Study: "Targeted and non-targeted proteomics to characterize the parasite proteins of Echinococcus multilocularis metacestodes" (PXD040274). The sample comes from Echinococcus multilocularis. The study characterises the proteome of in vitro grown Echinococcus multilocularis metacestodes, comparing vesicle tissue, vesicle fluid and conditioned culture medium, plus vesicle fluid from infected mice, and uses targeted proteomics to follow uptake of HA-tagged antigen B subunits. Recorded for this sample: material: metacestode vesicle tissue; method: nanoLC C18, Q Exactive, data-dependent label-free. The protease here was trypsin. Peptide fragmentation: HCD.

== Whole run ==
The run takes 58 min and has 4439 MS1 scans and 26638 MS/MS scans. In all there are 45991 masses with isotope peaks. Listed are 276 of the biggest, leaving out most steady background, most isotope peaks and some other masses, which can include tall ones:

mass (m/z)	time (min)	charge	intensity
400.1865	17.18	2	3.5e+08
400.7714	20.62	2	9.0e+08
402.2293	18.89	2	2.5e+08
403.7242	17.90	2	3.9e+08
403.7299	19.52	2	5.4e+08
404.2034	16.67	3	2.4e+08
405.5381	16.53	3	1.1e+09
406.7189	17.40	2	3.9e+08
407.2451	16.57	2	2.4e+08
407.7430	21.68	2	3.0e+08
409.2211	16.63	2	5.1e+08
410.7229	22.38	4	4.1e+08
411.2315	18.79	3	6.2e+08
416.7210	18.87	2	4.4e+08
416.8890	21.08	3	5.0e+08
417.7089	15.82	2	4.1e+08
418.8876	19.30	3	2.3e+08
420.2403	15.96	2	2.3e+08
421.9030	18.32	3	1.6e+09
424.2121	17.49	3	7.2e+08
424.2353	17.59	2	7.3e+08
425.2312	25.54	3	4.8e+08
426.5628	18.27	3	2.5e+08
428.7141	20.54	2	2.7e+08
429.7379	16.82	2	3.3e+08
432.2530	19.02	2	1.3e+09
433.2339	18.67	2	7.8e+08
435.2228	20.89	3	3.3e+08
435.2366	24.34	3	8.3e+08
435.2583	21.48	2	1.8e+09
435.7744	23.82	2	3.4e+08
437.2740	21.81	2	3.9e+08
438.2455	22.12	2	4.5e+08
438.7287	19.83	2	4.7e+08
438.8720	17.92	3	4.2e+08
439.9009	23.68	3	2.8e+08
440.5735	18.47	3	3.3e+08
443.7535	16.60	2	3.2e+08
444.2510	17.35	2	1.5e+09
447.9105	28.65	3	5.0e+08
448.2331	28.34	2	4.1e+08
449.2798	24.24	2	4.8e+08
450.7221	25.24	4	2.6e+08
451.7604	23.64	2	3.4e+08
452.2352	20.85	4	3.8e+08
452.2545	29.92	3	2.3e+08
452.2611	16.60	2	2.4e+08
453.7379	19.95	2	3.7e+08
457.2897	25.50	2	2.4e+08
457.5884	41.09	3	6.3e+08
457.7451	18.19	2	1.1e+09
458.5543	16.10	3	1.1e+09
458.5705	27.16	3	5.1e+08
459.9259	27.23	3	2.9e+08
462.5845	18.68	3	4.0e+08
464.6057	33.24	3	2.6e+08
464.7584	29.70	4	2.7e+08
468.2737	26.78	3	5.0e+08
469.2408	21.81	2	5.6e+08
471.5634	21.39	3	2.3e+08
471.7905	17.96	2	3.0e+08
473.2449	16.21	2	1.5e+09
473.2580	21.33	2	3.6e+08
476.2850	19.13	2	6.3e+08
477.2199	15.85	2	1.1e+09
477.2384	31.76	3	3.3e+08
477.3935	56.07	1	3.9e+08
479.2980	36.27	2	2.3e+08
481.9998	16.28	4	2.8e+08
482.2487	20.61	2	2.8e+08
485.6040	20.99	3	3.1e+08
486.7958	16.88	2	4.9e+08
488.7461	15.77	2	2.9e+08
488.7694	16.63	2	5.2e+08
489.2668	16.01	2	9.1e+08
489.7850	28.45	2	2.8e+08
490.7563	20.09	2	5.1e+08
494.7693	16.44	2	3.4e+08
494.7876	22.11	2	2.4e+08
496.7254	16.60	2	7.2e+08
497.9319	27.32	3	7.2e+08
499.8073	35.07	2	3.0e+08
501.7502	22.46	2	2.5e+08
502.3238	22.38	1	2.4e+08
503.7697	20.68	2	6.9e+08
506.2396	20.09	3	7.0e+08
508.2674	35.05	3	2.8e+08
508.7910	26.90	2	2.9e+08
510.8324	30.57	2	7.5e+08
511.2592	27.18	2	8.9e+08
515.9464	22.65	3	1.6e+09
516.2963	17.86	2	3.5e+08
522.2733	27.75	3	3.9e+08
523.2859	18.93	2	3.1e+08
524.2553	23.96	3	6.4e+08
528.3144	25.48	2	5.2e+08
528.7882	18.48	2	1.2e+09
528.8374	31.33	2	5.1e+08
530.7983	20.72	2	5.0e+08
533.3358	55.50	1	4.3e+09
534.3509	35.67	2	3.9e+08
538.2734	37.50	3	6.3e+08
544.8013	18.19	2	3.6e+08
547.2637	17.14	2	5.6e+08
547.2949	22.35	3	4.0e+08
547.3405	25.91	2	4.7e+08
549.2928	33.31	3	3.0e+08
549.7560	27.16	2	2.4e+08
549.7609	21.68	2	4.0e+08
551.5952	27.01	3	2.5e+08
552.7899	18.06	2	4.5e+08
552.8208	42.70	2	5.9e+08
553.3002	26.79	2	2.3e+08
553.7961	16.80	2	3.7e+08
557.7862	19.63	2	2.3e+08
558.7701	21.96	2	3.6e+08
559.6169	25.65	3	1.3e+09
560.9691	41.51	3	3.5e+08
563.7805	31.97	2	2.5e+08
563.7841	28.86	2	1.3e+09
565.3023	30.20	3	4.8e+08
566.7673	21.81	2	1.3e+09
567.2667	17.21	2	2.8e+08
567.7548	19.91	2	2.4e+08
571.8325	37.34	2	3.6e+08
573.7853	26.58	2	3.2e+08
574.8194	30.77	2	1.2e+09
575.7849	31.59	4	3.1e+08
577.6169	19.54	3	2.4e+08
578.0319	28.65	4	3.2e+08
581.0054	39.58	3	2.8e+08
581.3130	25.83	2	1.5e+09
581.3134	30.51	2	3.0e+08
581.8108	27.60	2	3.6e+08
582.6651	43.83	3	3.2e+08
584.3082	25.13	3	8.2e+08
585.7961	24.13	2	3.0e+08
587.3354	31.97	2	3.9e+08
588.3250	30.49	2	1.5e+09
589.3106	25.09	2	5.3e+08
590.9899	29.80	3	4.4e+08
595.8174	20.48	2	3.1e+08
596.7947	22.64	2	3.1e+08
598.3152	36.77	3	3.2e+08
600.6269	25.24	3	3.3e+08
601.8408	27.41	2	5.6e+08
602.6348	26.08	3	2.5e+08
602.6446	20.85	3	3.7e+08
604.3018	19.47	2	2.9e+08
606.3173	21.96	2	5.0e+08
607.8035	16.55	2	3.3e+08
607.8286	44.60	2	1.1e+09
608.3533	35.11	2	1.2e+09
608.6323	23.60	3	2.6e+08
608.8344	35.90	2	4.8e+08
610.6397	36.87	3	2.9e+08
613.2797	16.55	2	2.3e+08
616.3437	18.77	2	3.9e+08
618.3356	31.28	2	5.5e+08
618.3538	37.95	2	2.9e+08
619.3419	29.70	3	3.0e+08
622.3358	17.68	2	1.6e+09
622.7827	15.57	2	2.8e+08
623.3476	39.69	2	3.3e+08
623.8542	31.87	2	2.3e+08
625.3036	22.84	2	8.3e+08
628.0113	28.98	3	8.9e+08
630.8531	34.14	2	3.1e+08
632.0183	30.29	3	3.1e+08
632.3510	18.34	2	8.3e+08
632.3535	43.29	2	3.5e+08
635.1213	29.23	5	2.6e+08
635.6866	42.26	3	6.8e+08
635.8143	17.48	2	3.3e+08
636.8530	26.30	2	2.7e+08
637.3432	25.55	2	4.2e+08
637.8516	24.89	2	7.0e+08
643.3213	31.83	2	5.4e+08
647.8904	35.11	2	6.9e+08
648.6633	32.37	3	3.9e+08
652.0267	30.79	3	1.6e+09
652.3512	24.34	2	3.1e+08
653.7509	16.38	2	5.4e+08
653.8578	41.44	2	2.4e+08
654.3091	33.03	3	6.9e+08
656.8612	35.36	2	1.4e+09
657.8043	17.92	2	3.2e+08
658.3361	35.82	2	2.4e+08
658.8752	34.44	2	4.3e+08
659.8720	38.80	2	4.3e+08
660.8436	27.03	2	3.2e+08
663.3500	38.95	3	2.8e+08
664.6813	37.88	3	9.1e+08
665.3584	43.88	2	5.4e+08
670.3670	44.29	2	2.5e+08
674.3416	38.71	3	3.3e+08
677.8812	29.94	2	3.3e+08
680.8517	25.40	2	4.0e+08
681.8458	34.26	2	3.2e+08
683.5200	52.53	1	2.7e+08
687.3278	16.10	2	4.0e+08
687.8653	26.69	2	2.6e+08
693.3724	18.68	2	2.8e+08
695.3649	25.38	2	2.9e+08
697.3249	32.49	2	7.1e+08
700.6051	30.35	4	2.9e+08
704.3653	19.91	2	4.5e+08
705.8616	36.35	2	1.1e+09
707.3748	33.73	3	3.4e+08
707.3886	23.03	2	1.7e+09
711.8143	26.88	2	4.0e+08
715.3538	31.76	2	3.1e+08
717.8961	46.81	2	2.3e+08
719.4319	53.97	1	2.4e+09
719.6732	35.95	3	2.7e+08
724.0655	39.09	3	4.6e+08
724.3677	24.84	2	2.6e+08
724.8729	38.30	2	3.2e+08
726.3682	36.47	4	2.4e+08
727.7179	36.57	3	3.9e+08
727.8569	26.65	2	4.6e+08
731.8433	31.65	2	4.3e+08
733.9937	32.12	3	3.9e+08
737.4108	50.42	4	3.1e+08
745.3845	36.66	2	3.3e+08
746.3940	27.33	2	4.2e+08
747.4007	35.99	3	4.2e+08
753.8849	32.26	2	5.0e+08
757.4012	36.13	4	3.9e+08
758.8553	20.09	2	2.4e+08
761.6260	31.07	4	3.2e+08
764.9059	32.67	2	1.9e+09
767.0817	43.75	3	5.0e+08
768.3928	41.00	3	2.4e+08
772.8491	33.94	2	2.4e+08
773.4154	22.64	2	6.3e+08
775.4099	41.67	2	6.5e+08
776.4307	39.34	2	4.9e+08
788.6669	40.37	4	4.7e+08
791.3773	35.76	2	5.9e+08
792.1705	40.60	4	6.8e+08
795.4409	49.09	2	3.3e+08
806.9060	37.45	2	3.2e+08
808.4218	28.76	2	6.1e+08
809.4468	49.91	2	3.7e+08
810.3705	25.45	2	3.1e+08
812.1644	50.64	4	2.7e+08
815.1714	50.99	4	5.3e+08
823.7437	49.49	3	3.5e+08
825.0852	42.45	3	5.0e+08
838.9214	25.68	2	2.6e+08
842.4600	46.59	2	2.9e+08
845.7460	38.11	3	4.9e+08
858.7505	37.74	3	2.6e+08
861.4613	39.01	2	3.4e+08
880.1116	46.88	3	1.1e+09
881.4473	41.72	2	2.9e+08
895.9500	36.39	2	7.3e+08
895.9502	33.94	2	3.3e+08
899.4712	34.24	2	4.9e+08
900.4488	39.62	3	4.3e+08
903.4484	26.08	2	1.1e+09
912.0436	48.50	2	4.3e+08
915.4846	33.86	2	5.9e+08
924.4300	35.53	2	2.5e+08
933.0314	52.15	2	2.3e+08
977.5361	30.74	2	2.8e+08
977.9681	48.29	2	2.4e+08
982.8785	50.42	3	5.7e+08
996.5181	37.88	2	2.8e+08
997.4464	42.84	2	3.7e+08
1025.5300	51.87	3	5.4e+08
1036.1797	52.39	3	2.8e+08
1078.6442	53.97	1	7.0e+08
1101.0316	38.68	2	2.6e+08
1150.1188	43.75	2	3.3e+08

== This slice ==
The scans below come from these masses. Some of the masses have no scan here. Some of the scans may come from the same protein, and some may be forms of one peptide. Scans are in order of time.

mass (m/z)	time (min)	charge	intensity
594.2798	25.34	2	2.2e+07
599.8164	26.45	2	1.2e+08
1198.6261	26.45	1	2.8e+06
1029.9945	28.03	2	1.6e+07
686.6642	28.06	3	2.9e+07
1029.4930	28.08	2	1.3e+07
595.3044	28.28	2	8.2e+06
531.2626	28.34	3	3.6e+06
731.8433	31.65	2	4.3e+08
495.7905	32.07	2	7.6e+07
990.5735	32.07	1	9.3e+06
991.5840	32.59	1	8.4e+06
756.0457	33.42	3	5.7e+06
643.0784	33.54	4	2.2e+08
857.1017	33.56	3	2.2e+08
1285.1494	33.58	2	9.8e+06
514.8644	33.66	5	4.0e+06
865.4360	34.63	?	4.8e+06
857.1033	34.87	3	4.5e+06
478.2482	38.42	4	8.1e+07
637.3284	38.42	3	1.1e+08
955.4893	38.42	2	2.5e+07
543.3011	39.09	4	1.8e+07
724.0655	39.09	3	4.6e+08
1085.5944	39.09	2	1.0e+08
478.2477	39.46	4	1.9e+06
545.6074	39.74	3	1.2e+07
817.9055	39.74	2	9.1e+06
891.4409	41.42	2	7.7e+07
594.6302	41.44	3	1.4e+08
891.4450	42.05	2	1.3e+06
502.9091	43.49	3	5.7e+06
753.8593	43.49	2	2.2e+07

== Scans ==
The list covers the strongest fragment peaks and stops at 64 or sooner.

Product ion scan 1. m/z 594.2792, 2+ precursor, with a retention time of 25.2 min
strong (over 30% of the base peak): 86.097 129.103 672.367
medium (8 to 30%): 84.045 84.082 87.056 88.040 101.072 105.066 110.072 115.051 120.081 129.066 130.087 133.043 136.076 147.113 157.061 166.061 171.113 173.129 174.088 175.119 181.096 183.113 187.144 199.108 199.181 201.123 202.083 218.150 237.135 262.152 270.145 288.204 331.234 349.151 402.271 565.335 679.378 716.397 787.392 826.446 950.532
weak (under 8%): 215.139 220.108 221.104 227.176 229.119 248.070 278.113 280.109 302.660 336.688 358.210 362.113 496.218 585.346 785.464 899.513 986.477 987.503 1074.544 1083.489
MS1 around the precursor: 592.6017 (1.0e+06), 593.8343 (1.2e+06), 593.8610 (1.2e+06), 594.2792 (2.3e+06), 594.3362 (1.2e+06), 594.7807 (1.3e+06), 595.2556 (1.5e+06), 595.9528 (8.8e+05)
Leading candidate: NSC(cam)FNYALAK
Assignment confidence: very strong
Annotated peaks: y(1)+ (147.113); y(2)+ (218.150); y(3)+ (331.234); y(4)+ (402.271); y(5)+ (565.335); y(6)+ (679.378); y(7)+ (826.446); y(8)+ (986.477); b(2)+ (202.083); b(3)+ (362.113); y(1)-H2O+ (129.103); y(1)-NH3+ (130.087); y(2)-NH3+ (201.123); a(1)+ (87.056); a(2)+ (174.088); NYA internal (349.151); FNYA internal (496.218); K-NH3 immonium (84.082); L/I immonium (86.097); F immonium (120.081); C(cam) immonium (133.043); Y immonium (136.076)

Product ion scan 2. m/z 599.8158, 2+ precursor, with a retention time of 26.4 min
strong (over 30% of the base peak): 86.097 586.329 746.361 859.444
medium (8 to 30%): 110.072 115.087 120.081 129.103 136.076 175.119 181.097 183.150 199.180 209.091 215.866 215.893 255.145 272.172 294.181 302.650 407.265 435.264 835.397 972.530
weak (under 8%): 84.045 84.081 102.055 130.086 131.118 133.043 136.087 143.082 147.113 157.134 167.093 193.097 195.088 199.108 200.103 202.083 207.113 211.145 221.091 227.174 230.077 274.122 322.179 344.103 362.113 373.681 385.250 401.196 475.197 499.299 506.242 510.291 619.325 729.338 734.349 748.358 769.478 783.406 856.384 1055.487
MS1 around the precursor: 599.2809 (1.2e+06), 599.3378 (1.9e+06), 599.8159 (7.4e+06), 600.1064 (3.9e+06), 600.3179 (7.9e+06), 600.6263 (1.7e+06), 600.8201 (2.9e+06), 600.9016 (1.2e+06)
Leading candidate: EPIIC(cam)SNIPR
Assignment confidence: very strong
Annotated peaks: y(1)+ (175.119); y(2)+ (272.172); y(4)+ (499.299); y(5)+ (586.329); y(6)+ (746.361); y(6)++ (373.681); y(7)+ (859.444); y(8)+ (972.530); y(2)-NH3+ (255.145); y(6)-NH3+ (729.338); b(2)-H2O+ (209.091); b(3)-H2O+ (322.179); b(4)-H2O+ (435.264); a(1)+ (102.055); a(2)+ (199.108); PI-CO internal (183.150); II-CO internal (199.180); SN internal (202.083); PI internal (211.145); II internal (227.174); IC(cam) internal (274.122); C(cam)SN-H2O internal (344.103); C(cam)SN internal (362.113); IC(cam)SN internal (475.197); E-H2O immonium (84.045); L/I immonium (86.097); C(cam) immonium (133.043)

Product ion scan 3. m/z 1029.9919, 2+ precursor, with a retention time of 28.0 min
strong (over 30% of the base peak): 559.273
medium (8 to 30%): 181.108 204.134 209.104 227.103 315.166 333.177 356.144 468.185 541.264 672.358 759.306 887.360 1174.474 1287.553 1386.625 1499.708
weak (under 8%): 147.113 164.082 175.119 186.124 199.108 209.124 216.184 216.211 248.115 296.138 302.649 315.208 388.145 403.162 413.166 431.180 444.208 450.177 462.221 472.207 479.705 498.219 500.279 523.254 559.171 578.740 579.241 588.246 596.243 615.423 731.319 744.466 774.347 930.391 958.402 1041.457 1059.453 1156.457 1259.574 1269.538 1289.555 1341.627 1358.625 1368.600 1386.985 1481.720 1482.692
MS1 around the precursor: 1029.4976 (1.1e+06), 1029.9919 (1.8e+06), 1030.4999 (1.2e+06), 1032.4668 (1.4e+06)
Leading candidate: HASGDQYQATDLVIPEEGK picked at isotope +1
Assignment confidence: very strong
Annotated peaks: y(1)+ (147.113); y(2)+ (204.134); y(3)+ (333.177); y(4)+ (462.221); y(5)+ (559.273); y(6)+ (672.358); b(2)+ (209.104); b(3)+ (296.138); b(5)+ (468.185); b(6)+ (596.243); b(7)+ (759.306); b(8)+ (887.360); b(9)+ (958.402); b(9)++ (479.705); b(10)+ (1059.453); b(11)+ (1174.474); b(12)+ (1287.553); b(13)+ (1386.625); b(14)+ (1499.708); y(2)-H2O+ (186.124); y(3)-H2O+ (315.166); y(4)-H2O+ (444.208); y(5)-H2O+ (541.264); b(5)-H2O+ (450.177); b(11)-H2O+ (1156.457); b(11)-H2O++ (578.740); b(12)-H2O+ (1269.538); b(14)-H2O+ (1481.720); b(14)-NH3+ (1482.692); a(2)+ (181.108); a(12)+ (1259.574); PE-CO internal (199.108); PE internal (227.103); PEE internal (356.144); SGDQ internal (388.145); PEEG internal (413.166); b(11)-H2O++ isotope (579.241)

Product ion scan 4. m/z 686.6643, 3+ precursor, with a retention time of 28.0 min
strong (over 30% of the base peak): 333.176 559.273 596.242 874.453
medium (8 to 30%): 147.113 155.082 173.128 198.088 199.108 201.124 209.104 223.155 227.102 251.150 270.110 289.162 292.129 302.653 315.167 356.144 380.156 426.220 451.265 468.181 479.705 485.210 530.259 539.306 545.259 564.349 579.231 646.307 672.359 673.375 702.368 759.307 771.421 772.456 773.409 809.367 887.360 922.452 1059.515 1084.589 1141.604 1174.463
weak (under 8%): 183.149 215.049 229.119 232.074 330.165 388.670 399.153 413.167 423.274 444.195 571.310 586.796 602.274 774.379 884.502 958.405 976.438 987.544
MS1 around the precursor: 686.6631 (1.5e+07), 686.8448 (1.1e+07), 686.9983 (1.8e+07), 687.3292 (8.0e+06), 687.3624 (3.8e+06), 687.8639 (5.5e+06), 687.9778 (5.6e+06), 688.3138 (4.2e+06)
Leading candidate: HASGDQYQATDLVIPEEGK
Assignment confidence: very strong
Annotated peaks: y(1)+ (147.113); y(3)+ (333.176); y(5)+ (559.273); y(6)+ (672.359); y(7)+ (771.421); y(8)+ (884.502); b(2)+ (209.104); b(5)+ (468.181); b(6)+ (596.242); b(7)+ (759.307); b(7)++ (380.156); b(8)+ (887.360); b(9)+ (958.405); b(9)++ (479.705); b(11)+ (1174.463); y(3)-H2O+ (315.167); b(11)-NH3++ (579.231); TDL internal (330.165); PEE internal (356.144); PEEG internal (413.167)
Likely also present: SLIHLYTPDGEK [z=2] - b(2)+ (201.124); b(4)+ (451.265); y(5)+ (545.259); b(5)+ (564.349); y(6)+ (646.307); y(7)+ (809.367); y(8)+ (922.452); y(9)+ (1059.515)

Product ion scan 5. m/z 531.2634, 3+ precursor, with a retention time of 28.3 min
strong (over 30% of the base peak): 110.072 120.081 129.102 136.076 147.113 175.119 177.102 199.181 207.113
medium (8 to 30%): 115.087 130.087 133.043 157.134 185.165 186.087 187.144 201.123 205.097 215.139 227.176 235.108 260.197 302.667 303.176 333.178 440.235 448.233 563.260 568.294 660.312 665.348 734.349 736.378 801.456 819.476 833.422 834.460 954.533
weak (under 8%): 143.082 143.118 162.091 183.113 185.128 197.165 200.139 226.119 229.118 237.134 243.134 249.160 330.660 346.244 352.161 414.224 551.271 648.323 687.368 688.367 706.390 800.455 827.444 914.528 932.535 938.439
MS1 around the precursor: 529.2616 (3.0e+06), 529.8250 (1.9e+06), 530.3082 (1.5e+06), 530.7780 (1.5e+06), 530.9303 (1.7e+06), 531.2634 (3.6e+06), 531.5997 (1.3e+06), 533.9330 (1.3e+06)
Leading candidate: GFANSC(cam)FNYALAKK picked at isotope +1
Assignment confidence: weak
Could also be: YLGREDVVPDLC(cam)R (very weak)
More than one sequence is compatible with the scan.
Annotated peaks for the leading candidate: y(1)+ (147.113); y(3)+ (346.244); y(8)+ (954.533); b(2)+ (205.097); y(1)-H2O+ (129.102); y(1)-NH3+ (130.087); a(2)+ (177.102); F immonium (120.081); C(cam) immonium (133.043); Y immonium (136.076)

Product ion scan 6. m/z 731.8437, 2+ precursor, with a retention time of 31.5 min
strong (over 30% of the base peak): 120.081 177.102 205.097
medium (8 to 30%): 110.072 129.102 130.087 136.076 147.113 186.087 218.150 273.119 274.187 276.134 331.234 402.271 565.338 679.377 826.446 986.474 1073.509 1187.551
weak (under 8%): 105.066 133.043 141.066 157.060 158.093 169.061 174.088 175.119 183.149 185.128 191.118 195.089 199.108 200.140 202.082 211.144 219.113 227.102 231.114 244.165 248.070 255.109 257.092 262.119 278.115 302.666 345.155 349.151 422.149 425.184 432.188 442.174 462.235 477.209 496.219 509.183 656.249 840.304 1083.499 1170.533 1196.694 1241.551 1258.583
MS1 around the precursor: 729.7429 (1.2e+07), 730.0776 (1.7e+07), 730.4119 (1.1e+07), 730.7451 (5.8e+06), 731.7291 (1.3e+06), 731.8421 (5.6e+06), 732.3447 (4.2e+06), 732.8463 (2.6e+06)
Compared with scan 1, the neutral mass is about 275.13 Da heavier. Shared peaks include that scan's y(1)+, y(2)+, y(3)+, y(4)+, y(5)+, y(6)+, y(7)+ and y(8)+. Shifted by that mass: scan 1's b(2)+ to 477.209 (b(5)+ here).
Leading candidate: GFANSC(cam)FNYALAK
Assignment confidence: very strong
Annotated peaks: y(1)+ (147.113); y(2)+ (218.150); y(3)+ (331.234); y(4)+ (402.271); y(5)+ (565.338); y(6)+ (679.377); y(7)+ (826.446); y(8)+ (986.474); y(9)+ (1073.509); y(10)+ (1187.551); y(11)+ (1258.583); b(2)+ (205.097); b(3)+ (276.134); b(5)+ (477.209); y(1)-H2O+ (129.102); y(1)-NH3+ (130.087); y(2)-H2O+ (200.140); y(10)-NH3+ (1170.533); y(11)-NH3+ (1241.551); a(2)+ (177.102); AN-CO internal (158.093); NS-CO internal (174.088); AL internal (185.128); AN internal (186.087); FA-CO internal (191.118); NS internal (202.082); FA internal (219.113); SC(cam) internal (248.070); ANS-H2O internal (255.109); FN internal (262.119); ANS internal (273.119); NY internal (278.115); NYA internal (349.151); C(cam)FN internal (422.149); FNY internal (425.184); NYAL internal (462.235); FNYA internal (496.219); NSC(cam)F internal (509.183); F immonium (120.081); C(cam) immonium (133.043); Y immonium (136.076)

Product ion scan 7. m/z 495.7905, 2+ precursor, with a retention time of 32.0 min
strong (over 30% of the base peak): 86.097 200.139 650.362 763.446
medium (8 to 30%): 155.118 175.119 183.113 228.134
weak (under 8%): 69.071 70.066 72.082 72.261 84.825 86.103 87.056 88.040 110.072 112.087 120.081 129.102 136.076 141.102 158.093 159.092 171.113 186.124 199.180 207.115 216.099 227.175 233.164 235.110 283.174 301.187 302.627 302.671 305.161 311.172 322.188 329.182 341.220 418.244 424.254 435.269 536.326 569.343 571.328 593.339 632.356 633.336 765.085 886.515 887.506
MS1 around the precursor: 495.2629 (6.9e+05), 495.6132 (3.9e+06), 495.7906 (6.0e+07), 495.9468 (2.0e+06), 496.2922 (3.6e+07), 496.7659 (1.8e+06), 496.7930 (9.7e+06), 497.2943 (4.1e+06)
Leading candidate: NIIGGTIFR
Assignment confidence: very strong
Annotated peaks: y(1)+ (175.119); y(2)+ (322.188); y(3)+ (435.269); y(5)+ (593.339); y(6)+ (650.362); y(7)+ (763.446); b(2)+ (228.134); b(3)+ (341.220); y(1)-NH3+ (158.093); y(2)-NH3+ (305.161); y(3)-NH3+ (418.244); y(6)-H2O+ (632.356); y(6)-NH3+ (633.336); a(1)+ (87.056); a(2)+ (200.139); IG internal (171.113); II-CO internal (199.180); GGT internal (216.099); II internal (227.175); IGGT internal (329.182); L/I immonium (86.097); R-NH3 immonium (112.087); F immonium (120.081)

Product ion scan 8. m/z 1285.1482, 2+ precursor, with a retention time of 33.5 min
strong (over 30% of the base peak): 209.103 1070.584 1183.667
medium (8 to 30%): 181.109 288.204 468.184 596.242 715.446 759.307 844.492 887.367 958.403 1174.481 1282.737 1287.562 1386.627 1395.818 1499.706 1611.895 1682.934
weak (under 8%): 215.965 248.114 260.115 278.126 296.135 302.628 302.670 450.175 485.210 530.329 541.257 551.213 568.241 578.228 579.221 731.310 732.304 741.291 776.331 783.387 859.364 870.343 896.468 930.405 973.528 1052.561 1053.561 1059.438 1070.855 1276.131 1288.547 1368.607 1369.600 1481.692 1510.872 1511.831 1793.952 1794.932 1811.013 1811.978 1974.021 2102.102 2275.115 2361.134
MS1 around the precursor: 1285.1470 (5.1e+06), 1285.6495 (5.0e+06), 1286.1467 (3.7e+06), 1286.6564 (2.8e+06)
Compared with scan 4, the neutral mass is about 511.31 Da heavier. Shared peaks include scan 4's b(2)+, b(5)+, b(6)+, b(7)+, b(8)+, b(9)+ and b(11)+. Moved by the same mass: scan 4's y(3)+ to 844.492 (y(7)+ here), y(5)+ to 1070.584 (y(9)+ here), y(6)+ to 1183.667 (y(10)+ here), y(7)+ to 1282.737 (y(11)+ here), y(8)+ to 1395.818 (y(12)+ here).
Leading candidate: HASGDQYQATDLVIPEEGKLELR
Assignment confidence: very strong
Annotated peaks: y(2)+ (288.204); y(4)+ (530.329); y(6)+ (715.446); y(7)+ (844.492); y(8)+ (973.528); y(9)+ (1070.584); y(10)+ (1183.667); y(11)+ (1282.737); y(12)+ (1395.818); y(14)+ (1611.895); y(15)+ (1682.934); y(18)+ (2102.102); b(2)+ (209.103); b(3)+ (296.135); b(5)+ (468.184); b(6)+ (596.242); b(7)+ (759.307); b(8)+ (887.367); b(9)+ (958.403); b(11)+ (1174.481); b(12)+ (1287.562); b(13)+ (1386.627); b(14)+ (1499.706); y(9)-NH3+ (1053.561); y(16)-NH3+ (1793.952); b(3)-H2O+ (278.126); b(5)-H2O+ (450.175); b(6)-H2O+ (578.228); b(6)-NH3+ (579.221); b(7)-H2O+ (741.291); b(8)-NH3+ (870.343); b(13)-H2O+ (1368.607); b(13)-NH3+ (1369.600); b(14)-H2O+ (1481.692); a(2)+ (181.109); a(7)+ (731.310); a(8)+ (859.364); a(9)+ (930.405)

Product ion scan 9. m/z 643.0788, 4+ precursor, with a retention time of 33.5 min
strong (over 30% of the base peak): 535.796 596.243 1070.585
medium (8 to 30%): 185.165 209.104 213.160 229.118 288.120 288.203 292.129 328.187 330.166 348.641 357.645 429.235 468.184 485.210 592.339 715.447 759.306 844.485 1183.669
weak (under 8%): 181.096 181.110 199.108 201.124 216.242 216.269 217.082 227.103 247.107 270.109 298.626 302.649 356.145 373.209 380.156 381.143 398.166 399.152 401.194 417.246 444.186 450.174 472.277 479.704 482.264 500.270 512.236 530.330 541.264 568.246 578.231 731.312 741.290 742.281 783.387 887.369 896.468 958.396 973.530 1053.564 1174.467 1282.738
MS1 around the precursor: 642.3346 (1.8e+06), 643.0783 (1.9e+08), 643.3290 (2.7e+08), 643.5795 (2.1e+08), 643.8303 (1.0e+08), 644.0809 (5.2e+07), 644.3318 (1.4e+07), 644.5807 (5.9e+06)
The same neutral mass as scan 8, in a different charge state and at about the same time. The peaks in common include scan 8's y(2)+, y(4)+, y(6)+, y(7)+, y(8)+, y(9)+, y(10)+ and y(11)+.
Leading candidate: HASGDQYQATDLVIPEEGKLELR
Assignment confidence: very strong
Annotated peaks: y(2)+ (288.203); y(3)+ (417.246); y(4)+ (530.330); y(6)+ (715.447); y(7)+ (844.485); y(8)+ (973.530); y(9)+ (1070.585); y(9)++ (535.796); y(10)+ (1183.669); y(10)++ (592.339); y(11)+ (1282.738); b(2)+ (209.104); b(5)+ (468.184); b(6)+ (596.243); b(6)++ (298.626); b(7)+ (759.306); b(7)++ (380.156); b(8)+ (887.369); b(8)++ (444.186); b(9)+ (958.396); b(9)++ (479.704); b(11)+ (1174.467); y(9)-NH3+ (1053.564); b(5)-H2O+ (450.174); b(6)-H2O+ (578.231); b(7)-H2O+ (741.290); b(7)-NH3+ (742.281); a(2)+ (181.110); a(6)+ (568.246); a(7)+ (731.312); LV-CO internal (185.165); PE-CO internal (199.108); DL-CO internal (201.124); LV internal (213.160); TD internal (217.082); PE internal (227.103); DL internal (229.118); ATD-H2O internal (270.109); ATD internal (288.120); QY internal (292.129); DLV internal (328.187); TDL internal (330.166); PEE internal (356.145); TDLV internal (429.235); PEEGK internal (541.264)

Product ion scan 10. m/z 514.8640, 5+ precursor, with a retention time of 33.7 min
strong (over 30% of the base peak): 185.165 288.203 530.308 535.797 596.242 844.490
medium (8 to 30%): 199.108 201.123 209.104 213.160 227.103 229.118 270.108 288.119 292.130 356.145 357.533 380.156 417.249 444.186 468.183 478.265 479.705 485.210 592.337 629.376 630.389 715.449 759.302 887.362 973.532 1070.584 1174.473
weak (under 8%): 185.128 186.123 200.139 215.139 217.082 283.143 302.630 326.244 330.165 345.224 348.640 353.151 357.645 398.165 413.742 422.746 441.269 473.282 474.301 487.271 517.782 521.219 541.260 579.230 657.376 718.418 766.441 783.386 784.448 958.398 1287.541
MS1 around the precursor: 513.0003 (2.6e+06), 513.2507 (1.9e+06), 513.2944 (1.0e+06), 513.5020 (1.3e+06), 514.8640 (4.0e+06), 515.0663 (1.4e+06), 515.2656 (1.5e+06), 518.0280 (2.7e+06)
Leading candidate: HASGDQYQATDLVIPEEGKLELR picked at isotope +1
Assignment confidence: very strong
Annotated peaks: y(2)+ (288.203); y(3)+ (417.249); y(6)+ (715.449); y(7)+ (844.490); y(7)++ (422.746); y(8)+ (973.532); y(8)++ (487.271); y(9)+ (1070.584); y(9)++ (535.797); y(9)+++ (357.533); y(10)++ (592.337); b(2)+ (209.104); b(4)+ (353.151); b(5)+ (468.183); b(6)+ (596.242); b(7)+ (759.302); b(7)++ (380.156); b(8)+ (887.362); b(8)++ (444.186); b(9)+ (958.398); b(9)++ (479.705); b(11)+ (1174.473); y(7)-H2O++ (413.742); y(8)-H2O++ (478.265); b(10)-H2O++ (521.219); b(11)-NH3++ (579.230); LV-CO internal (185.165); GK internal (186.123); PE-CO internal (199.108); DL-CO internal (201.123); LV internal (213.160); TD internal (217.082); PE internal (227.103); DL internal (229.118); ATD-H2O internal (270.108); ATD internal (288.119); QY internal (292.130); LVI internal (326.244); TDL internal (330.165); PEE internal (356.145); DLVI internal (441.269); PEEGK internal (541.260)

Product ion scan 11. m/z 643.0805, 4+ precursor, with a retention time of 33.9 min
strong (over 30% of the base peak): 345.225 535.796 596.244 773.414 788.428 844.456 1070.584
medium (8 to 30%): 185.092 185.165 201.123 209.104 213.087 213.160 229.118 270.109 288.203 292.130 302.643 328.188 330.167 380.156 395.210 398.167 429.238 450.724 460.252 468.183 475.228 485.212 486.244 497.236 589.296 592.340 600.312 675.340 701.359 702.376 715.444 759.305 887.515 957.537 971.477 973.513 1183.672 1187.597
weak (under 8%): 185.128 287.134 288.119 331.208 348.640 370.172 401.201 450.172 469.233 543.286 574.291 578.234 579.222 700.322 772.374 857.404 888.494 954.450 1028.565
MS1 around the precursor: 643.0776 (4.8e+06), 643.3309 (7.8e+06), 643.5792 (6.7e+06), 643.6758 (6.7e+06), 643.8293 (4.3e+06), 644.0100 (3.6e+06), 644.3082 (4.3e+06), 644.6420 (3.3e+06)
Same precursor as scan 9 and at about the same time. Shared peaks include scan 9's b(7)+, b(7)++, y(2)+, y(6)+, y(9)+, y(9)++, y(10)+ and y(10)++.
Leading candidate: HASGDQYQATDLVIPEEGKLELR
Assignment confidence: strong
Annotated peaks: y(2)+ (288.203); y(6)+ (715.444); y(9)+ (1070.584); y(9)++ (535.796); y(10)+ (1183.672); y(10)++ (592.340); b(2)+ (209.104); b(5)+ (468.183); b(6)+ (596.244); b(7)+ (759.305); b(7)++ (380.156); b(5)-H2O+ (450.172); b(6)-H2O+ (578.234); b(6)-NH3+ (579.222); ATD-H2O internal (270.109); ATD internal (288.119); DLV internal (328.188); TDL internal (330.167); ATDL internal (401.201); TDLV internal (429.238); IPEE internal (469.233)
Likely also present: LSAKENEQAIAAIEDGIR [z=3] - b(2)+ (201.123); y(3)+ (345.225); y(4)+ (460.252); y(5)+ (589.296); y(6)+ (702.376); y(7)+ (773.414); y(8)+ (844.456); y(9)+ (957.537); b(9)+ (971.477)

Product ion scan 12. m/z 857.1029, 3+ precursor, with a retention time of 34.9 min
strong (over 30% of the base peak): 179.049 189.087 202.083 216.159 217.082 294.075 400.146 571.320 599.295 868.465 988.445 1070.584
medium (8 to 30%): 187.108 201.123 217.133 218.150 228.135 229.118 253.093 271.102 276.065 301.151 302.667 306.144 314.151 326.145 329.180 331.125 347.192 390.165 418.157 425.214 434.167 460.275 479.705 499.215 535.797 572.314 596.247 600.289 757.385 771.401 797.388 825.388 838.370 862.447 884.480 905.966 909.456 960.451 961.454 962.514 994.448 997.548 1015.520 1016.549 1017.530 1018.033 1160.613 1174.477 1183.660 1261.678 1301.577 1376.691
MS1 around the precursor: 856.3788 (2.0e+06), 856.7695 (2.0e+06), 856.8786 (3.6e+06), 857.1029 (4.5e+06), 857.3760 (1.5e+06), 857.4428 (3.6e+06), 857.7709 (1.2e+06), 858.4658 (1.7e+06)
The same neutral mass as scan 9, at another charge. Shared peaks include scan 9's b(6)+, b(9)++, b(11)+, y(9)+, y(9)++ and y(10)+.
Leading candidate: HASGDQYQATDLVIPEEGKLELR
Assignment confidence: weak
Annotated peaks: y(9)+ (1070.584); y(9)++ (535.797); y(10)+ (1183.660); b(6)+ (596.247); b(9)++ (479.705); b(11)+ (1174.477)

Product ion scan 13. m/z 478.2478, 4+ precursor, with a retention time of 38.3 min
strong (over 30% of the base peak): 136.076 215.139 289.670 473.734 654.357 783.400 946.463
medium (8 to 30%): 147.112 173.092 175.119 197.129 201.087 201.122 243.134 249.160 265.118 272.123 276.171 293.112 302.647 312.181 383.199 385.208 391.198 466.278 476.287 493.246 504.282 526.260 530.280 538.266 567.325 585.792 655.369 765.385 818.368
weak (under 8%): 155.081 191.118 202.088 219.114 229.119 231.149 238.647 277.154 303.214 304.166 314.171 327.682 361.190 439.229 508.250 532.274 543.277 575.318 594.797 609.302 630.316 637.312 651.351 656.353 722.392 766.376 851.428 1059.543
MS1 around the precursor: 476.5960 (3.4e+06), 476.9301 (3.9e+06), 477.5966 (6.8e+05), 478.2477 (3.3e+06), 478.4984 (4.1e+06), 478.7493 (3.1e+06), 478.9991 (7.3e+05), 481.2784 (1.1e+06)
Leading candidate: FKDIFAEIYESTYRK
Assignment confidence: very strong
Annotated peaks: y(1)+ (147.112); y(2)+ (303.214); y(3)+ (466.278); y(4)+ (567.325); y(5)+ (654.357); y(5)++ (327.682); y(6)+ (783.400); y(7)+ (946.463); y(7)++ (473.734); y(8)+ (1059.543); y(8)++ (530.280); y(9)++ (594.797); y(10)++ (630.316); b(2)+ (276.171); b(3)+ (391.198); b(4)+ (504.282); b(5)+ (651.351); b(6)+ (722.392); b(7)+ (851.428); y(6)-H2O+ (765.385); y(6)-NH3+ (766.376); y(6)-H2O++ (383.199); y(9)-H2O++ (585.792); a(4)+ (476.287); AE-CO internal (173.092); FA-CO internal (191.118); AE internal (201.087); DI-CO internal (201.122); EI-CO internal (215.139); FA internal (219.114); DI internal (229.119); EI internal (243.134); IY-CO internal (249.160); TY internal (265.118); IY internal (277.154); YE internal (293.112); AEI internal (314.171); STYR internal (508.250); Y immonium (136.076)

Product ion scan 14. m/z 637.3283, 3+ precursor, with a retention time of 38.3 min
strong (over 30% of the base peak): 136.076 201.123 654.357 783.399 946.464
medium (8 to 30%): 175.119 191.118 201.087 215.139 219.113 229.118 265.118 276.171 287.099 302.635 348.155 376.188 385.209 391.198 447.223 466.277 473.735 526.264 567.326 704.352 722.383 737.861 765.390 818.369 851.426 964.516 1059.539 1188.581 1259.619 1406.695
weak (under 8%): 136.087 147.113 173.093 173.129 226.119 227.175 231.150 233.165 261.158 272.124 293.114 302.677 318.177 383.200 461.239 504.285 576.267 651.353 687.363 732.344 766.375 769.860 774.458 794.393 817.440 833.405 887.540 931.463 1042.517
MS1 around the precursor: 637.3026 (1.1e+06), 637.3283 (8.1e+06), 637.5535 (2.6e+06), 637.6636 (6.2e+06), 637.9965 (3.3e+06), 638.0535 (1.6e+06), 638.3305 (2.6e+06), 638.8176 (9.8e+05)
The same neutral mass as scan 13, at another charge and at about the same time. Recurring here: scan 13's y(1)+, y(3)+, y(4)+, y(5)+, y(6)+, y(7)+, y(7)++ and y(8)+.
Leading candidate: FKDIFAEIYESTYRK
Assignment confidence: very strong
Annotated peaks: y(1)+ (147.113); y(3)+ (466.277); y(4)+ (567.326); y(5)+ (654.357); y(6)+ (783.399); y(7)+ (946.464); y(7)++ (473.735); y(8)+ (1059.539); y(9)+ (1188.581); y(10)+ (1259.619); y(11)+ (1406.695); b(2)+ (276.171); b(3)+ (391.198); b(4)+ (504.285); b(5)+ (651.353); b(6)+ (722.383); b(7)+ (851.426); b(8)+ (964.516); y(6)-H2O+ (765.390); y(6)-NH3+ (766.375); y(6)-H2O++ (383.200); y(8)-NH3+ (1042.517); AE-CO internal (173.093); FA-CO internal (191.118); AE internal (201.087); DI-CO internal (201.123); FA internal (219.113); DI internal (229.118); IF-CO internal (233.165); IF internal (261.158); TY internal (265.118); YE internal (293.114); FAE internal (348.155); DIF internal (376.188); DIFA internal (447.223); IFAE internal (461.239); Y immonium (136.076)

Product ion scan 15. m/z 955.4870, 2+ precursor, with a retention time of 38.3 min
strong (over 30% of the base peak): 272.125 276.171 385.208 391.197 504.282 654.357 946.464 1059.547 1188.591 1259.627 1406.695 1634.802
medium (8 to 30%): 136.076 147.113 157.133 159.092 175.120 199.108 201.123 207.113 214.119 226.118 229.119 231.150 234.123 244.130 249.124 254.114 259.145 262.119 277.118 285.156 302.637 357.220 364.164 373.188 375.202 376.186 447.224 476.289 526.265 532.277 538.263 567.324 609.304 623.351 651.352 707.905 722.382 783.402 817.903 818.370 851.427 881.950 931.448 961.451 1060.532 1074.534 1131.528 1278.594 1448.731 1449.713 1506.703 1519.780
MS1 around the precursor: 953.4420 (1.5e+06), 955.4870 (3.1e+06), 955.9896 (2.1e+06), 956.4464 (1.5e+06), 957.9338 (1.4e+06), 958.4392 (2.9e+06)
Same neutral mass as scan 13, in a different charge state and at about the same time. Shared peaks include that scan's b(6)+, b(7)+, y(1)+, y(4)+, y(5)+, y(6)+, y(7)+ and y(8)+.
Leading candidate: FKDIFAEIYESTYRK
Assignment confidence: very strong
Annotated peaks: y(1)+ (147.113); y(4)+ (567.324); y(5)+ (654.357); y(6)+ (783.402); y(7)+ (946.464); y(8)+ (1059.547); y(9)+ (1188.591); y(10)+ (1259.627); y(11)+ (1406.695); y(12)+ (1519.780); y(13)+ (1634.802); y(13)++ (817.903); y(14)++ (881.950); b(2)+ (276.171); b(3)+ (391.197); b(4)+ (504.282); b(5)+ (651.352); b(6)+ (722.382); b(7)+ (851.427); b(2)-NH3+ (259.145); b(3)-H2O+ (373.188); a(4)+ (476.289); a(5)+ (623.351); DI-CO internal (201.123); DI internal (229.119); KD internal (244.130); DIF internal (376.186); DIFA internal (447.224); Y immonium (136.076)

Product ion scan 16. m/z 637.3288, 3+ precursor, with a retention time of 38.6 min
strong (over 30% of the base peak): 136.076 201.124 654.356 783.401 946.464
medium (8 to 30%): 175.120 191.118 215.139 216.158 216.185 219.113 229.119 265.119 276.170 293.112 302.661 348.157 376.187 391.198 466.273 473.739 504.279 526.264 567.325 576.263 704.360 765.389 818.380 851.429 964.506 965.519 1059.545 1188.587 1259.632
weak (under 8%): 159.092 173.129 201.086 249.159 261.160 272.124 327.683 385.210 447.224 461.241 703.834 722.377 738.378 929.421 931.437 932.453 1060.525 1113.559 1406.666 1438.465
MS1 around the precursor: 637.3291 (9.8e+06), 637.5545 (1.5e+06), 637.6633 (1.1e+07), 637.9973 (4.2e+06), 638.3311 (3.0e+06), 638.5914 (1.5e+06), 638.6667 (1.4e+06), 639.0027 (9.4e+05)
The same precursor as scan 14 and at about the same time. Recurring here: that scan's y(4)+, y(5)+, y(6)+, y(7)+, y(7)++, y(8)+, y(9)+ and y(10)+.
Leading candidate: FKDIFAEIYESTYRK
Assignment confidence: very strong
Annotated peaks: y(3)+ (466.273); y(4)+ (567.325); y(5)+ (654.356); y(5)++ (327.683); y(6)+ (783.401); y(7)+ (946.464); y(7)++ (473.739); y(8)+ (1059.545); y(9)+ (1188.587); y(10)+ (1259.632); b(2)+ (276.170); b(3)+ (391.198); b(4)+ (504.279); b(6)+ (722.377); b(7)+ (851.429); b(8)+ (964.506); y(6)-H2O+ (765.389); y(7)-NH3+ (929.421); FA-CO internal (191.118); AE internal (201.086); DI-CO internal (201.124); FA internal (219.113); DI internal (229.119); IF internal (261.160); TY internal (265.119); YE internal (293.112); FAE internal (348.157); DIF internal (376.187); DIFA internal (447.224); IFAE internal (461.241); Y immonium (136.076)

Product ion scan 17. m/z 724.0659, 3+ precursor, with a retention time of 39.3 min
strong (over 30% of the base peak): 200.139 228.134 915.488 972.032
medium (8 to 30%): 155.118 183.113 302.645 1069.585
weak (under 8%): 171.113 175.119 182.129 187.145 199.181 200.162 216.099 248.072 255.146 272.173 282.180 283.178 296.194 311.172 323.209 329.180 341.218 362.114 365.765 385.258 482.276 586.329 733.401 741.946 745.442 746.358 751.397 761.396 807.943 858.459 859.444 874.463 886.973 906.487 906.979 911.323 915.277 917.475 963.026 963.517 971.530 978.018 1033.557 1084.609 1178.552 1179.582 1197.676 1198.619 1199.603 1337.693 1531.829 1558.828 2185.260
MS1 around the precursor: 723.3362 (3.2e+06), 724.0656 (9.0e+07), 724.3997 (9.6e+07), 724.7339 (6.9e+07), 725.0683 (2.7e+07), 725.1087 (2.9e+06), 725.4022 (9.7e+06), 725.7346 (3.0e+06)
Compared with scan 2, this peptide measures about 971.56 Da heavier. Recurring here: that scan's y(1)+, y(2)+, y(5)+, y(6)+ and y(7)+.
Leading candidate: NIIGGTIFREPIIC(cam)SNIPR
Assignment confidence: very strong
Annotated peaks: y(1)+ (175.119); y(2)+ (272.173); y(3)+ (385.258); y(5)+ (586.329); y(6)+ (746.358); y(7)+ (859.444); y(9)+ (1069.585); y(10)+ (1198.619); y(12)++ (751.397); y(13)++ (807.943); y(14)++ (858.459); y(15)++ (886.973); y(16)++ (915.488); y(17)++ (972.032); b(2)+ (228.134); b(3)+ (341.218); y(2)-NH3+ (255.146); y(4)-NH3+ (482.276); y(11)-NH3+ (1337.693); y(16)-H2O++ (906.487); y(16)-NH3++ (906.979); y(17)-H2O++ (963.026); y(17)-NH3++ (963.517); b(3)-H2O+ (323.209); a(2)+ (200.139); IG internal (171.113); GGT internal (216.099); C(cam)S internal (248.072); IGGT internal (329.180); C(cam)SN internal (362.114)

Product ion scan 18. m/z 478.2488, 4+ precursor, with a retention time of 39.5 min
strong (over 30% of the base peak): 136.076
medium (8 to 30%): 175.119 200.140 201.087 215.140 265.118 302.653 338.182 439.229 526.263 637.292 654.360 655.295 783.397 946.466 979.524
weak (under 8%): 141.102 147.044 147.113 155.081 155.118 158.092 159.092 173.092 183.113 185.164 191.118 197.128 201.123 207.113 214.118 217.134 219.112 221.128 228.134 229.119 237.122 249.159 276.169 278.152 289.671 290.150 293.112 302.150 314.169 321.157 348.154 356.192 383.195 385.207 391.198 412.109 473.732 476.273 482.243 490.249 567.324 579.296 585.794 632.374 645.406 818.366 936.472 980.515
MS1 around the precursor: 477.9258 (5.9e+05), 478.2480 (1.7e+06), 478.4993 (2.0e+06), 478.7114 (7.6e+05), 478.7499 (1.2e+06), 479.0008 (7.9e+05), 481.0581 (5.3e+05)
The same neutral mass as scan 16, in a different charge state. Recurring here: that scan's b(2)+, b(3)+, y(4)+, y(5)+, y(6)+, y(7)+ and y(7)++.
Leading candidate: FKDIFAEIYESTYRK
Assignment confidence: very strong
Annotated peaks: y(1)+ (147.113); y(4)+ (567.324); y(5)+ (654.360); y(6)+ (783.397); y(7)+ (946.466); y(7)++ (473.732); b(2)+ (276.169); b(3)+ (391.198); y(6)-H2O++ (383.195); y(9)-H2O++ (585.794); AEI internal (314.169); FAE internal (348.154); Y immonium (136.076)

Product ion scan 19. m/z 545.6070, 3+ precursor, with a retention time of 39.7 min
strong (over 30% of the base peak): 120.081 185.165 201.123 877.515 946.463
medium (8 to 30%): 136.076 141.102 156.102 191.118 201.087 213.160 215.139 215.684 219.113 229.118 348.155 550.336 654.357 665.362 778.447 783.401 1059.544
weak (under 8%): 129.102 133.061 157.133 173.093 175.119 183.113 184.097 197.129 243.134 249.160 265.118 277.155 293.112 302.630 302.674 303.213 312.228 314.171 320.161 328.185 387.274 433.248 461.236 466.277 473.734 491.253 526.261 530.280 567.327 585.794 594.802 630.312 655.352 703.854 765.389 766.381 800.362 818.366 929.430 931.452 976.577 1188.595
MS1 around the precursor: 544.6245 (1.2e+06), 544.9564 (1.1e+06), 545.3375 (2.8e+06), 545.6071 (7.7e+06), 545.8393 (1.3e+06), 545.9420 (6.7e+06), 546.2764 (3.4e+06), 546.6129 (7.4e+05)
Against scan 15, this peptide measures about 275.16 Da lighter. Shared peaks include that scan's y(4)+, y(5)+, y(6)+, y(7)+, y(8)+ and y(9)+. Shifted by that mass: scan 15's b(4)+ to 229.118 (b(2)+ here).
Leading candidate: DIFAEIYESTYRK
Assignment confidence: very strong
Annotated peaks: y(2)+ (303.213); y(3)+ (466.277); y(4)+ (567.327); y(5)+ (654.357); y(6)+ (783.401); y(7)+ (946.463); y(7)++ (473.734); y(8)+ (1059.544); y(8)++ (530.280); y(9)+ (1188.595); y(9)++ (594.802); y(10)++ (630.312); y(11)++ (703.854); b(2)+ (229.118); y(1)-H2O+ (129.102); y(6)-H2O+ (765.389); y(6)-NH3+ (766.381); y(7)-NH3+ (929.430); y(9)-H2O++ (585.794); a(2)+ (201.123); AE-CO internal (173.093); FA-CO internal (191.118); AE internal (201.087); EI-CO internal (215.139); FA internal (219.113); EI internal (243.134); IY-CO internal (249.160); TY internal (265.118); IY internal (277.155); YE internal (293.112); AEI internal (314.171); FAE internal (348.155); F immonium (120.081); Y immonium (136.076)

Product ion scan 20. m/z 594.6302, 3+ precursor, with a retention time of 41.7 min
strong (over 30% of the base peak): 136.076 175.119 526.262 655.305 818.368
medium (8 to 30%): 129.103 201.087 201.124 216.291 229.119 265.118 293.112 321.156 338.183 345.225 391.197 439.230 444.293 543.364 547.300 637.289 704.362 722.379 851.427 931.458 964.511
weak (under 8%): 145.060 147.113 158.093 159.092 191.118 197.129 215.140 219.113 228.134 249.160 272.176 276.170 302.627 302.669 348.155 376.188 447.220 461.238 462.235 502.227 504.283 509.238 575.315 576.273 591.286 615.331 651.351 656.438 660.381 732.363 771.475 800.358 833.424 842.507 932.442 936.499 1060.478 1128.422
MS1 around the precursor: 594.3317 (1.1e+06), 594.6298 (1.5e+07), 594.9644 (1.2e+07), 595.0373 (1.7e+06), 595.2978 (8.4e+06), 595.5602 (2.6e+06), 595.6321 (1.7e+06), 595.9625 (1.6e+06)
Compared with scan 15, the neutral mass is about 128.09 Da lighter. Recurring here: that scan's b(2)+, b(3)+, b(4)+, b(5)+, b(6)+ and b(7)+. Moved by the same mass: that scan's y(4)+ to 439.230 (y(3)+ here), y(5)+ to 526.262 (y(4)+ here), y(6)+ to 655.305 (y(5)+ here), y(7)+ to 818.368 (y(6)+ here), y(8)+ to 931.458 (y(7)+ here).
Leading candidate: FKDIFAEIYESTYR
Assignment confidence: very strong
Annotated peaks: y(1)+ (175.119); y(2)+ (338.183); y(3)+ (439.230); y(4)+ (526.262); y(5)+ (655.305); y(6)+ (818.368); y(7)+ (931.458); b(2)+ (276.170); b(3)+ (391.197); b(4)+ (504.283); b(5)+ (651.351); b(6)+ (722.379); b(7)+ (851.427); b(8)+ (964.511); y(1)-NH3+ (158.093); y(2)-NH3+ (321.156); y(4)-NH3+ (509.238); y(5)-H2O+ (637.289); y(6)-H2O+ (800.358); b(7)-H2O+ (833.424); FA-CO internal (191.118); AE internal (201.087); DI-CO internal (201.124); FA internal (219.113); DI internal (229.119); TY internal (265.118); YE internal (293.112); FAE internal (348.155); DIF internal (376.188); DIFA internal (447.220); IFAE internal (461.238); Y immonium (136.076)

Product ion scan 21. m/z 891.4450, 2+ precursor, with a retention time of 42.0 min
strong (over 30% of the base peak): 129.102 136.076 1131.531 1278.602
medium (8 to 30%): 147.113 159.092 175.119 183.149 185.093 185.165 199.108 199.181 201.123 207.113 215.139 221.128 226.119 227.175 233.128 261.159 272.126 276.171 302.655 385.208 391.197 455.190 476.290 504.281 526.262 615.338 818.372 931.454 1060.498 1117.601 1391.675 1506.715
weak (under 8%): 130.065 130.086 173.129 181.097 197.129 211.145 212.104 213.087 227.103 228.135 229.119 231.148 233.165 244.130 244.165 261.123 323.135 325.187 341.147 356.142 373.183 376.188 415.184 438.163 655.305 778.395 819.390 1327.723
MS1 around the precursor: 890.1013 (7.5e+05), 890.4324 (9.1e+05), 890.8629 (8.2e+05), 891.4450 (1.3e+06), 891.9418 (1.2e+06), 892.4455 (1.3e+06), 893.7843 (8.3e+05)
Same neutral mass as scan 20, at another charge and at about the same time. Shared peaks include scan 20's b(2)+, b(3)+, b(4)+, y(1)+, y(4)+, y(5)+, y(6)+ and y(7)+.
Leading candidate: FKDIFAEIYESTYR
Assignment confidence: very strong
Annotated peaks: y(1)+ (175.119); y(4)+ (526.262); y(5)+ (655.305); y(6)+ (818.372); y(7)+ (931.454); y(8)+ (1060.498); y(9)+ (1131.531); y(10)+ (1278.602); y(11)+ (1391.675); y(12)+ (1506.715); b(2)+ (276.171); b(3)+ (391.197); b(4)+ (504.281); b(3)-H2O+ (373.183); a(4)+ (476.290); DIF internal (376.188); Y immonium (136.076)

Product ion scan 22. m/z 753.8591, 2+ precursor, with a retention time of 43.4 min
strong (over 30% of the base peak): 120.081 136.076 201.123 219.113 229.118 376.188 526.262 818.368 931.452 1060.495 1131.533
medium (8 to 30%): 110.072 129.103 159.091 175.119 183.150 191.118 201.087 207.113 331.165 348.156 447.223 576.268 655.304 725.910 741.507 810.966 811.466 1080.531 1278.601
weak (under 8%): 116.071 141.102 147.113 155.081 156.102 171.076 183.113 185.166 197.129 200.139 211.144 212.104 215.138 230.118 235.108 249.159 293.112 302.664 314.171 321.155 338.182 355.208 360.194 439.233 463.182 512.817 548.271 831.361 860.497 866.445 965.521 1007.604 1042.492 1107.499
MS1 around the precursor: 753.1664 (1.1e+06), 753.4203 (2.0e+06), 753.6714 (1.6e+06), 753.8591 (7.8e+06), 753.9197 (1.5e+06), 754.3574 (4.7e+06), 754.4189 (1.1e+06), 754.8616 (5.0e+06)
Against scan 19, the neutral mass is about 128.10 Da lighter. Shared peaks include scan 19's b(2)+. Moved by the same mass: that scan's y(2)+ to 175.119 (y(1)+ here), y(3)+ to 338.182 (y(2)+ here), y(4)+ to 439.233 (y(3)+ here), y(5)+ to 526.262 (y(4)+ here), y(6)+ to 655.304 (y(5)+ here).
Leading candidate: DIFAEIYESTYR
Assignment confidence: very strong
Annotated peaks: y(1)+ (175.119); y(2)+ (338.182); y(3)+ (439.233); y(4)+ (526.262); y(5)+ (655.304); y(6)+ (818.368); y(7)+ (931.452); y(8)+ (1060.495); y(9)+ (1131.533); y(10)+ (1278.601); b(2)+ (229.118); b(3)+ (376.188); b(4)+ (447.223); b(5)+ (576.268); y(2)-NH3+ (321.155); y(8)-H2O+ (1042.492); a(2)+ (201.123); a(5)+ (548.271); FA-CO internal (191.118); AE internal (201.087); FA internal (219.113); YE internal (293.112); AEI internal (314.171); FAE internal (348.156); F immonium (120.081); Y immonium (136.076)

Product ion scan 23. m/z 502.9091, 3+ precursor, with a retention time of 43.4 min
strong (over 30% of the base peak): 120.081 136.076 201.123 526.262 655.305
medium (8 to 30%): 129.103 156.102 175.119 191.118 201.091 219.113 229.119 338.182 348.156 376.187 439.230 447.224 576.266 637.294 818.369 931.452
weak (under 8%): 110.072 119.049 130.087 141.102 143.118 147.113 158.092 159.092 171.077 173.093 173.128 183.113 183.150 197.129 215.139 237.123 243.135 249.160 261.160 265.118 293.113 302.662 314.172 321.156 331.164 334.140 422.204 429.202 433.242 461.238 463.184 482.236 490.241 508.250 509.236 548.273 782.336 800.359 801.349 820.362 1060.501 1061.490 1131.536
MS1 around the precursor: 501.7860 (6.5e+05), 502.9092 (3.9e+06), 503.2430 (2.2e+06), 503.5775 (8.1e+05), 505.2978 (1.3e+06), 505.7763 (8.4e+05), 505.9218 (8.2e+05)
The same neutral mass as scan 22, at another charge and at about the same time. Shared peaks include scan 22's y(2)+, y(3)+, y(4)+, y(5)+, y(6)+, y(7)+, y(8)+ and y(9)+.
Leading candidate: DIFAEIYESTYR
Assignment confidence: very strong
Annotated peaks: y(1)+ (175.119); y(2)+ (338.182); y(3)+ (439.230); y(4)+ (526.262); y(5)+ (655.305); y(6)+ (818.369); y(7)+ (931.452); y(8)+ (1060.501); y(9)+ (1131.536); b(2)+ (229.119); b(3)+ (376.187); b(4)+ (447.224); b(5)+ (576.266); y(1)-NH3+ (158.092); y(2)-NH3+ (321.156); y(3)-NH3+ (422.204); y(4)-H2O+ (508.250); y(4)-NH3+ (509.236); y(5)-H2O+ (637.294); y(6)-H2O+ (800.359); y(6)-NH3+ (801.349); a(2)+ (201.123); a(5)+ (548.273); FA-CO internal (191.118); EI-CO internal (215.139); FA internal (219.113); TY-CO internal (237.123); EI internal (243.135); IF internal (261.160); TY internal (265.118); YE internal (293.113); AEI internal (314.172); FAE internal (348.156); IFAE internal (461.238); F immonium (120.081); Y immonium (136.076)

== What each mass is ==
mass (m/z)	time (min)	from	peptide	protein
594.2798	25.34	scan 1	NSC(cam)FNYALAK	Isocitrate dehydrogenase [NADP] (A0A068YDW6)
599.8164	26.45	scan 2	EPIIC(cam)SNIPR	Isocitrate dehydrogenase [NADP] (A0A068YDW6)
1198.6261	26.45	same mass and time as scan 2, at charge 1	EPIIC(cam)SNIPR	Isocitrate dehydrogenase [NADP] (A0A068YDW6)
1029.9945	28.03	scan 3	HASGDQYQATDLVIPEEGK picked at isotope +1	Isocitrate dehydrogenase [NADP] (A0A068YDW6)
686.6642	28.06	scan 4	HASGDQYQATDLVIPEEGK	Isocitrate dehydrogenase [NADP] (A0A068YDW6)
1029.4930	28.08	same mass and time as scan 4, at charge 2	HASGDQYQATDLVIPEEGK	Isocitrate dehydrogenase [NADP] (A0A068YDW6)
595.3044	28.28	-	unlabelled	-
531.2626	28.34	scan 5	GFANSC(cam)FNYALAKK picked at isotope +1 (only a guess)	Isocitrate dehydrogenase [NADP] (A0A068YDW6), if the peptide is right
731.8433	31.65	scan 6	GFANSC(cam)FNYALAK	Isocitrate dehydrogenase [NADP] (A0A068YDW6)
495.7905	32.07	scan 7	NIIGGTIFR	Isocitrate dehydrogenase [NADP] (A0A068YDW6)
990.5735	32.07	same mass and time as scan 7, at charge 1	NIIGGTIFR	Isocitrate dehydrogenase [NADP] (A0A068YDW6)
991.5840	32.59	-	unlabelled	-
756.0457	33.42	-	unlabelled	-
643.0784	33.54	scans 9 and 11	HASGDQYQATDLVIPEEGKLELR	Isocitrate dehydrogenase [NADP] (A0A068YDW6)
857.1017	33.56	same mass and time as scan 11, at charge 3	HASGDQYQATDLVIPEEGKLELR	Isocitrate dehydrogenase [NADP] (A0A068YDW6)
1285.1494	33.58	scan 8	HASGDQYQATDLVIPEEGKLELR	Isocitrate dehydrogenase [NADP] (A0A068YDW6)
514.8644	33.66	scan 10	HASGDQYQATDLVIPEEGKLELR picked at isotope +1	Isocitrate dehydrogenase [NADP] (A0A068YDW6)
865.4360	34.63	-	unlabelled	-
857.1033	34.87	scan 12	HASGDQYQATDLVIPEEGKLELR (uncertain)	Isocitrate dehydrogenase [NADP] (A0A068YDW6), if the peptide is right
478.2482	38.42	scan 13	FKDIFAEIYESTYRK	Isocitrate dehydrogenase [NADP] (A0A068YDW6)
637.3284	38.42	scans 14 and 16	FKDIFAEIYESTYRK	Isocitrate dehydrogenase [NADP] (A0A068YDW6)
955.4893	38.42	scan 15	FKDIFAEIYESTYRK	Isocitrate dehydrogenase [NADP] (A0A068YDW6)
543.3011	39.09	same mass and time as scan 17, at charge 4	NIIGGTIFREPIIC(cam)SNIPR	Isocitrate dehydrogenase [NADP] (A0A068YDW6)
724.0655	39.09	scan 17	NIIGGTIFREPIIC(cam)SNIPR	Isocitrate dehydrogenase [NADP] (A0A068YDW6)
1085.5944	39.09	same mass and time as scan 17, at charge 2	NIIGGTIFREPIIC(cam)SNIPR	Isocitrate dehydrogenase [NADP] (A0A068YDW6)
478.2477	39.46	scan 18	FKDIFAEIYESTYRK	Isocitrate dehydrogenase [NADP] (A0A068YDW6)
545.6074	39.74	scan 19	DIFAEIYESTYRK	Isocitrate dehydrogenase [NADP] (A0A068YDW6)
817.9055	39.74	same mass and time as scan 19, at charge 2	DIFAEIYESTYRK	Isocitrate dehydrogenase [NADP] (A0A068YDW6)
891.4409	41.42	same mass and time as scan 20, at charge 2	FKDIFAEIYESTYR	Isocitrate dehydrogenase [NADP] (A0A068YDW6)
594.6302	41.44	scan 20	FKDIFAEIYESTYR	Isocitrate dehydrogenase [NADP] (A0A068YDW6)
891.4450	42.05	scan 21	FKDIFAEIYESTYR	Isocitrate dehydrogenase [NADP] (A0A068YDW6)
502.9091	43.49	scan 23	DIFAEIYESTYR	Isocitrate dehydrogenase [NADP] (A0A068YDW6)
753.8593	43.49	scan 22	DIFAEIYESTYR	Isocitrate dehydrogenase [NADP] (A0A068YDW6)

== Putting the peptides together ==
- Scans 1, 2, 3, 4, 6, 7, 8, 9, 10, 11, 13, 14, 15, 16, 17, 18, 19, 20, 21, 22 and 23: 11 peptides of Isocitrate dehydrogenase [NADP] (EmuJ_001068500, A0A068YDW6). These scans cover residues 112-130, 144-166, 201-213 and 233-247 of its 419 residues. Scans 5 and 12 may belong here too.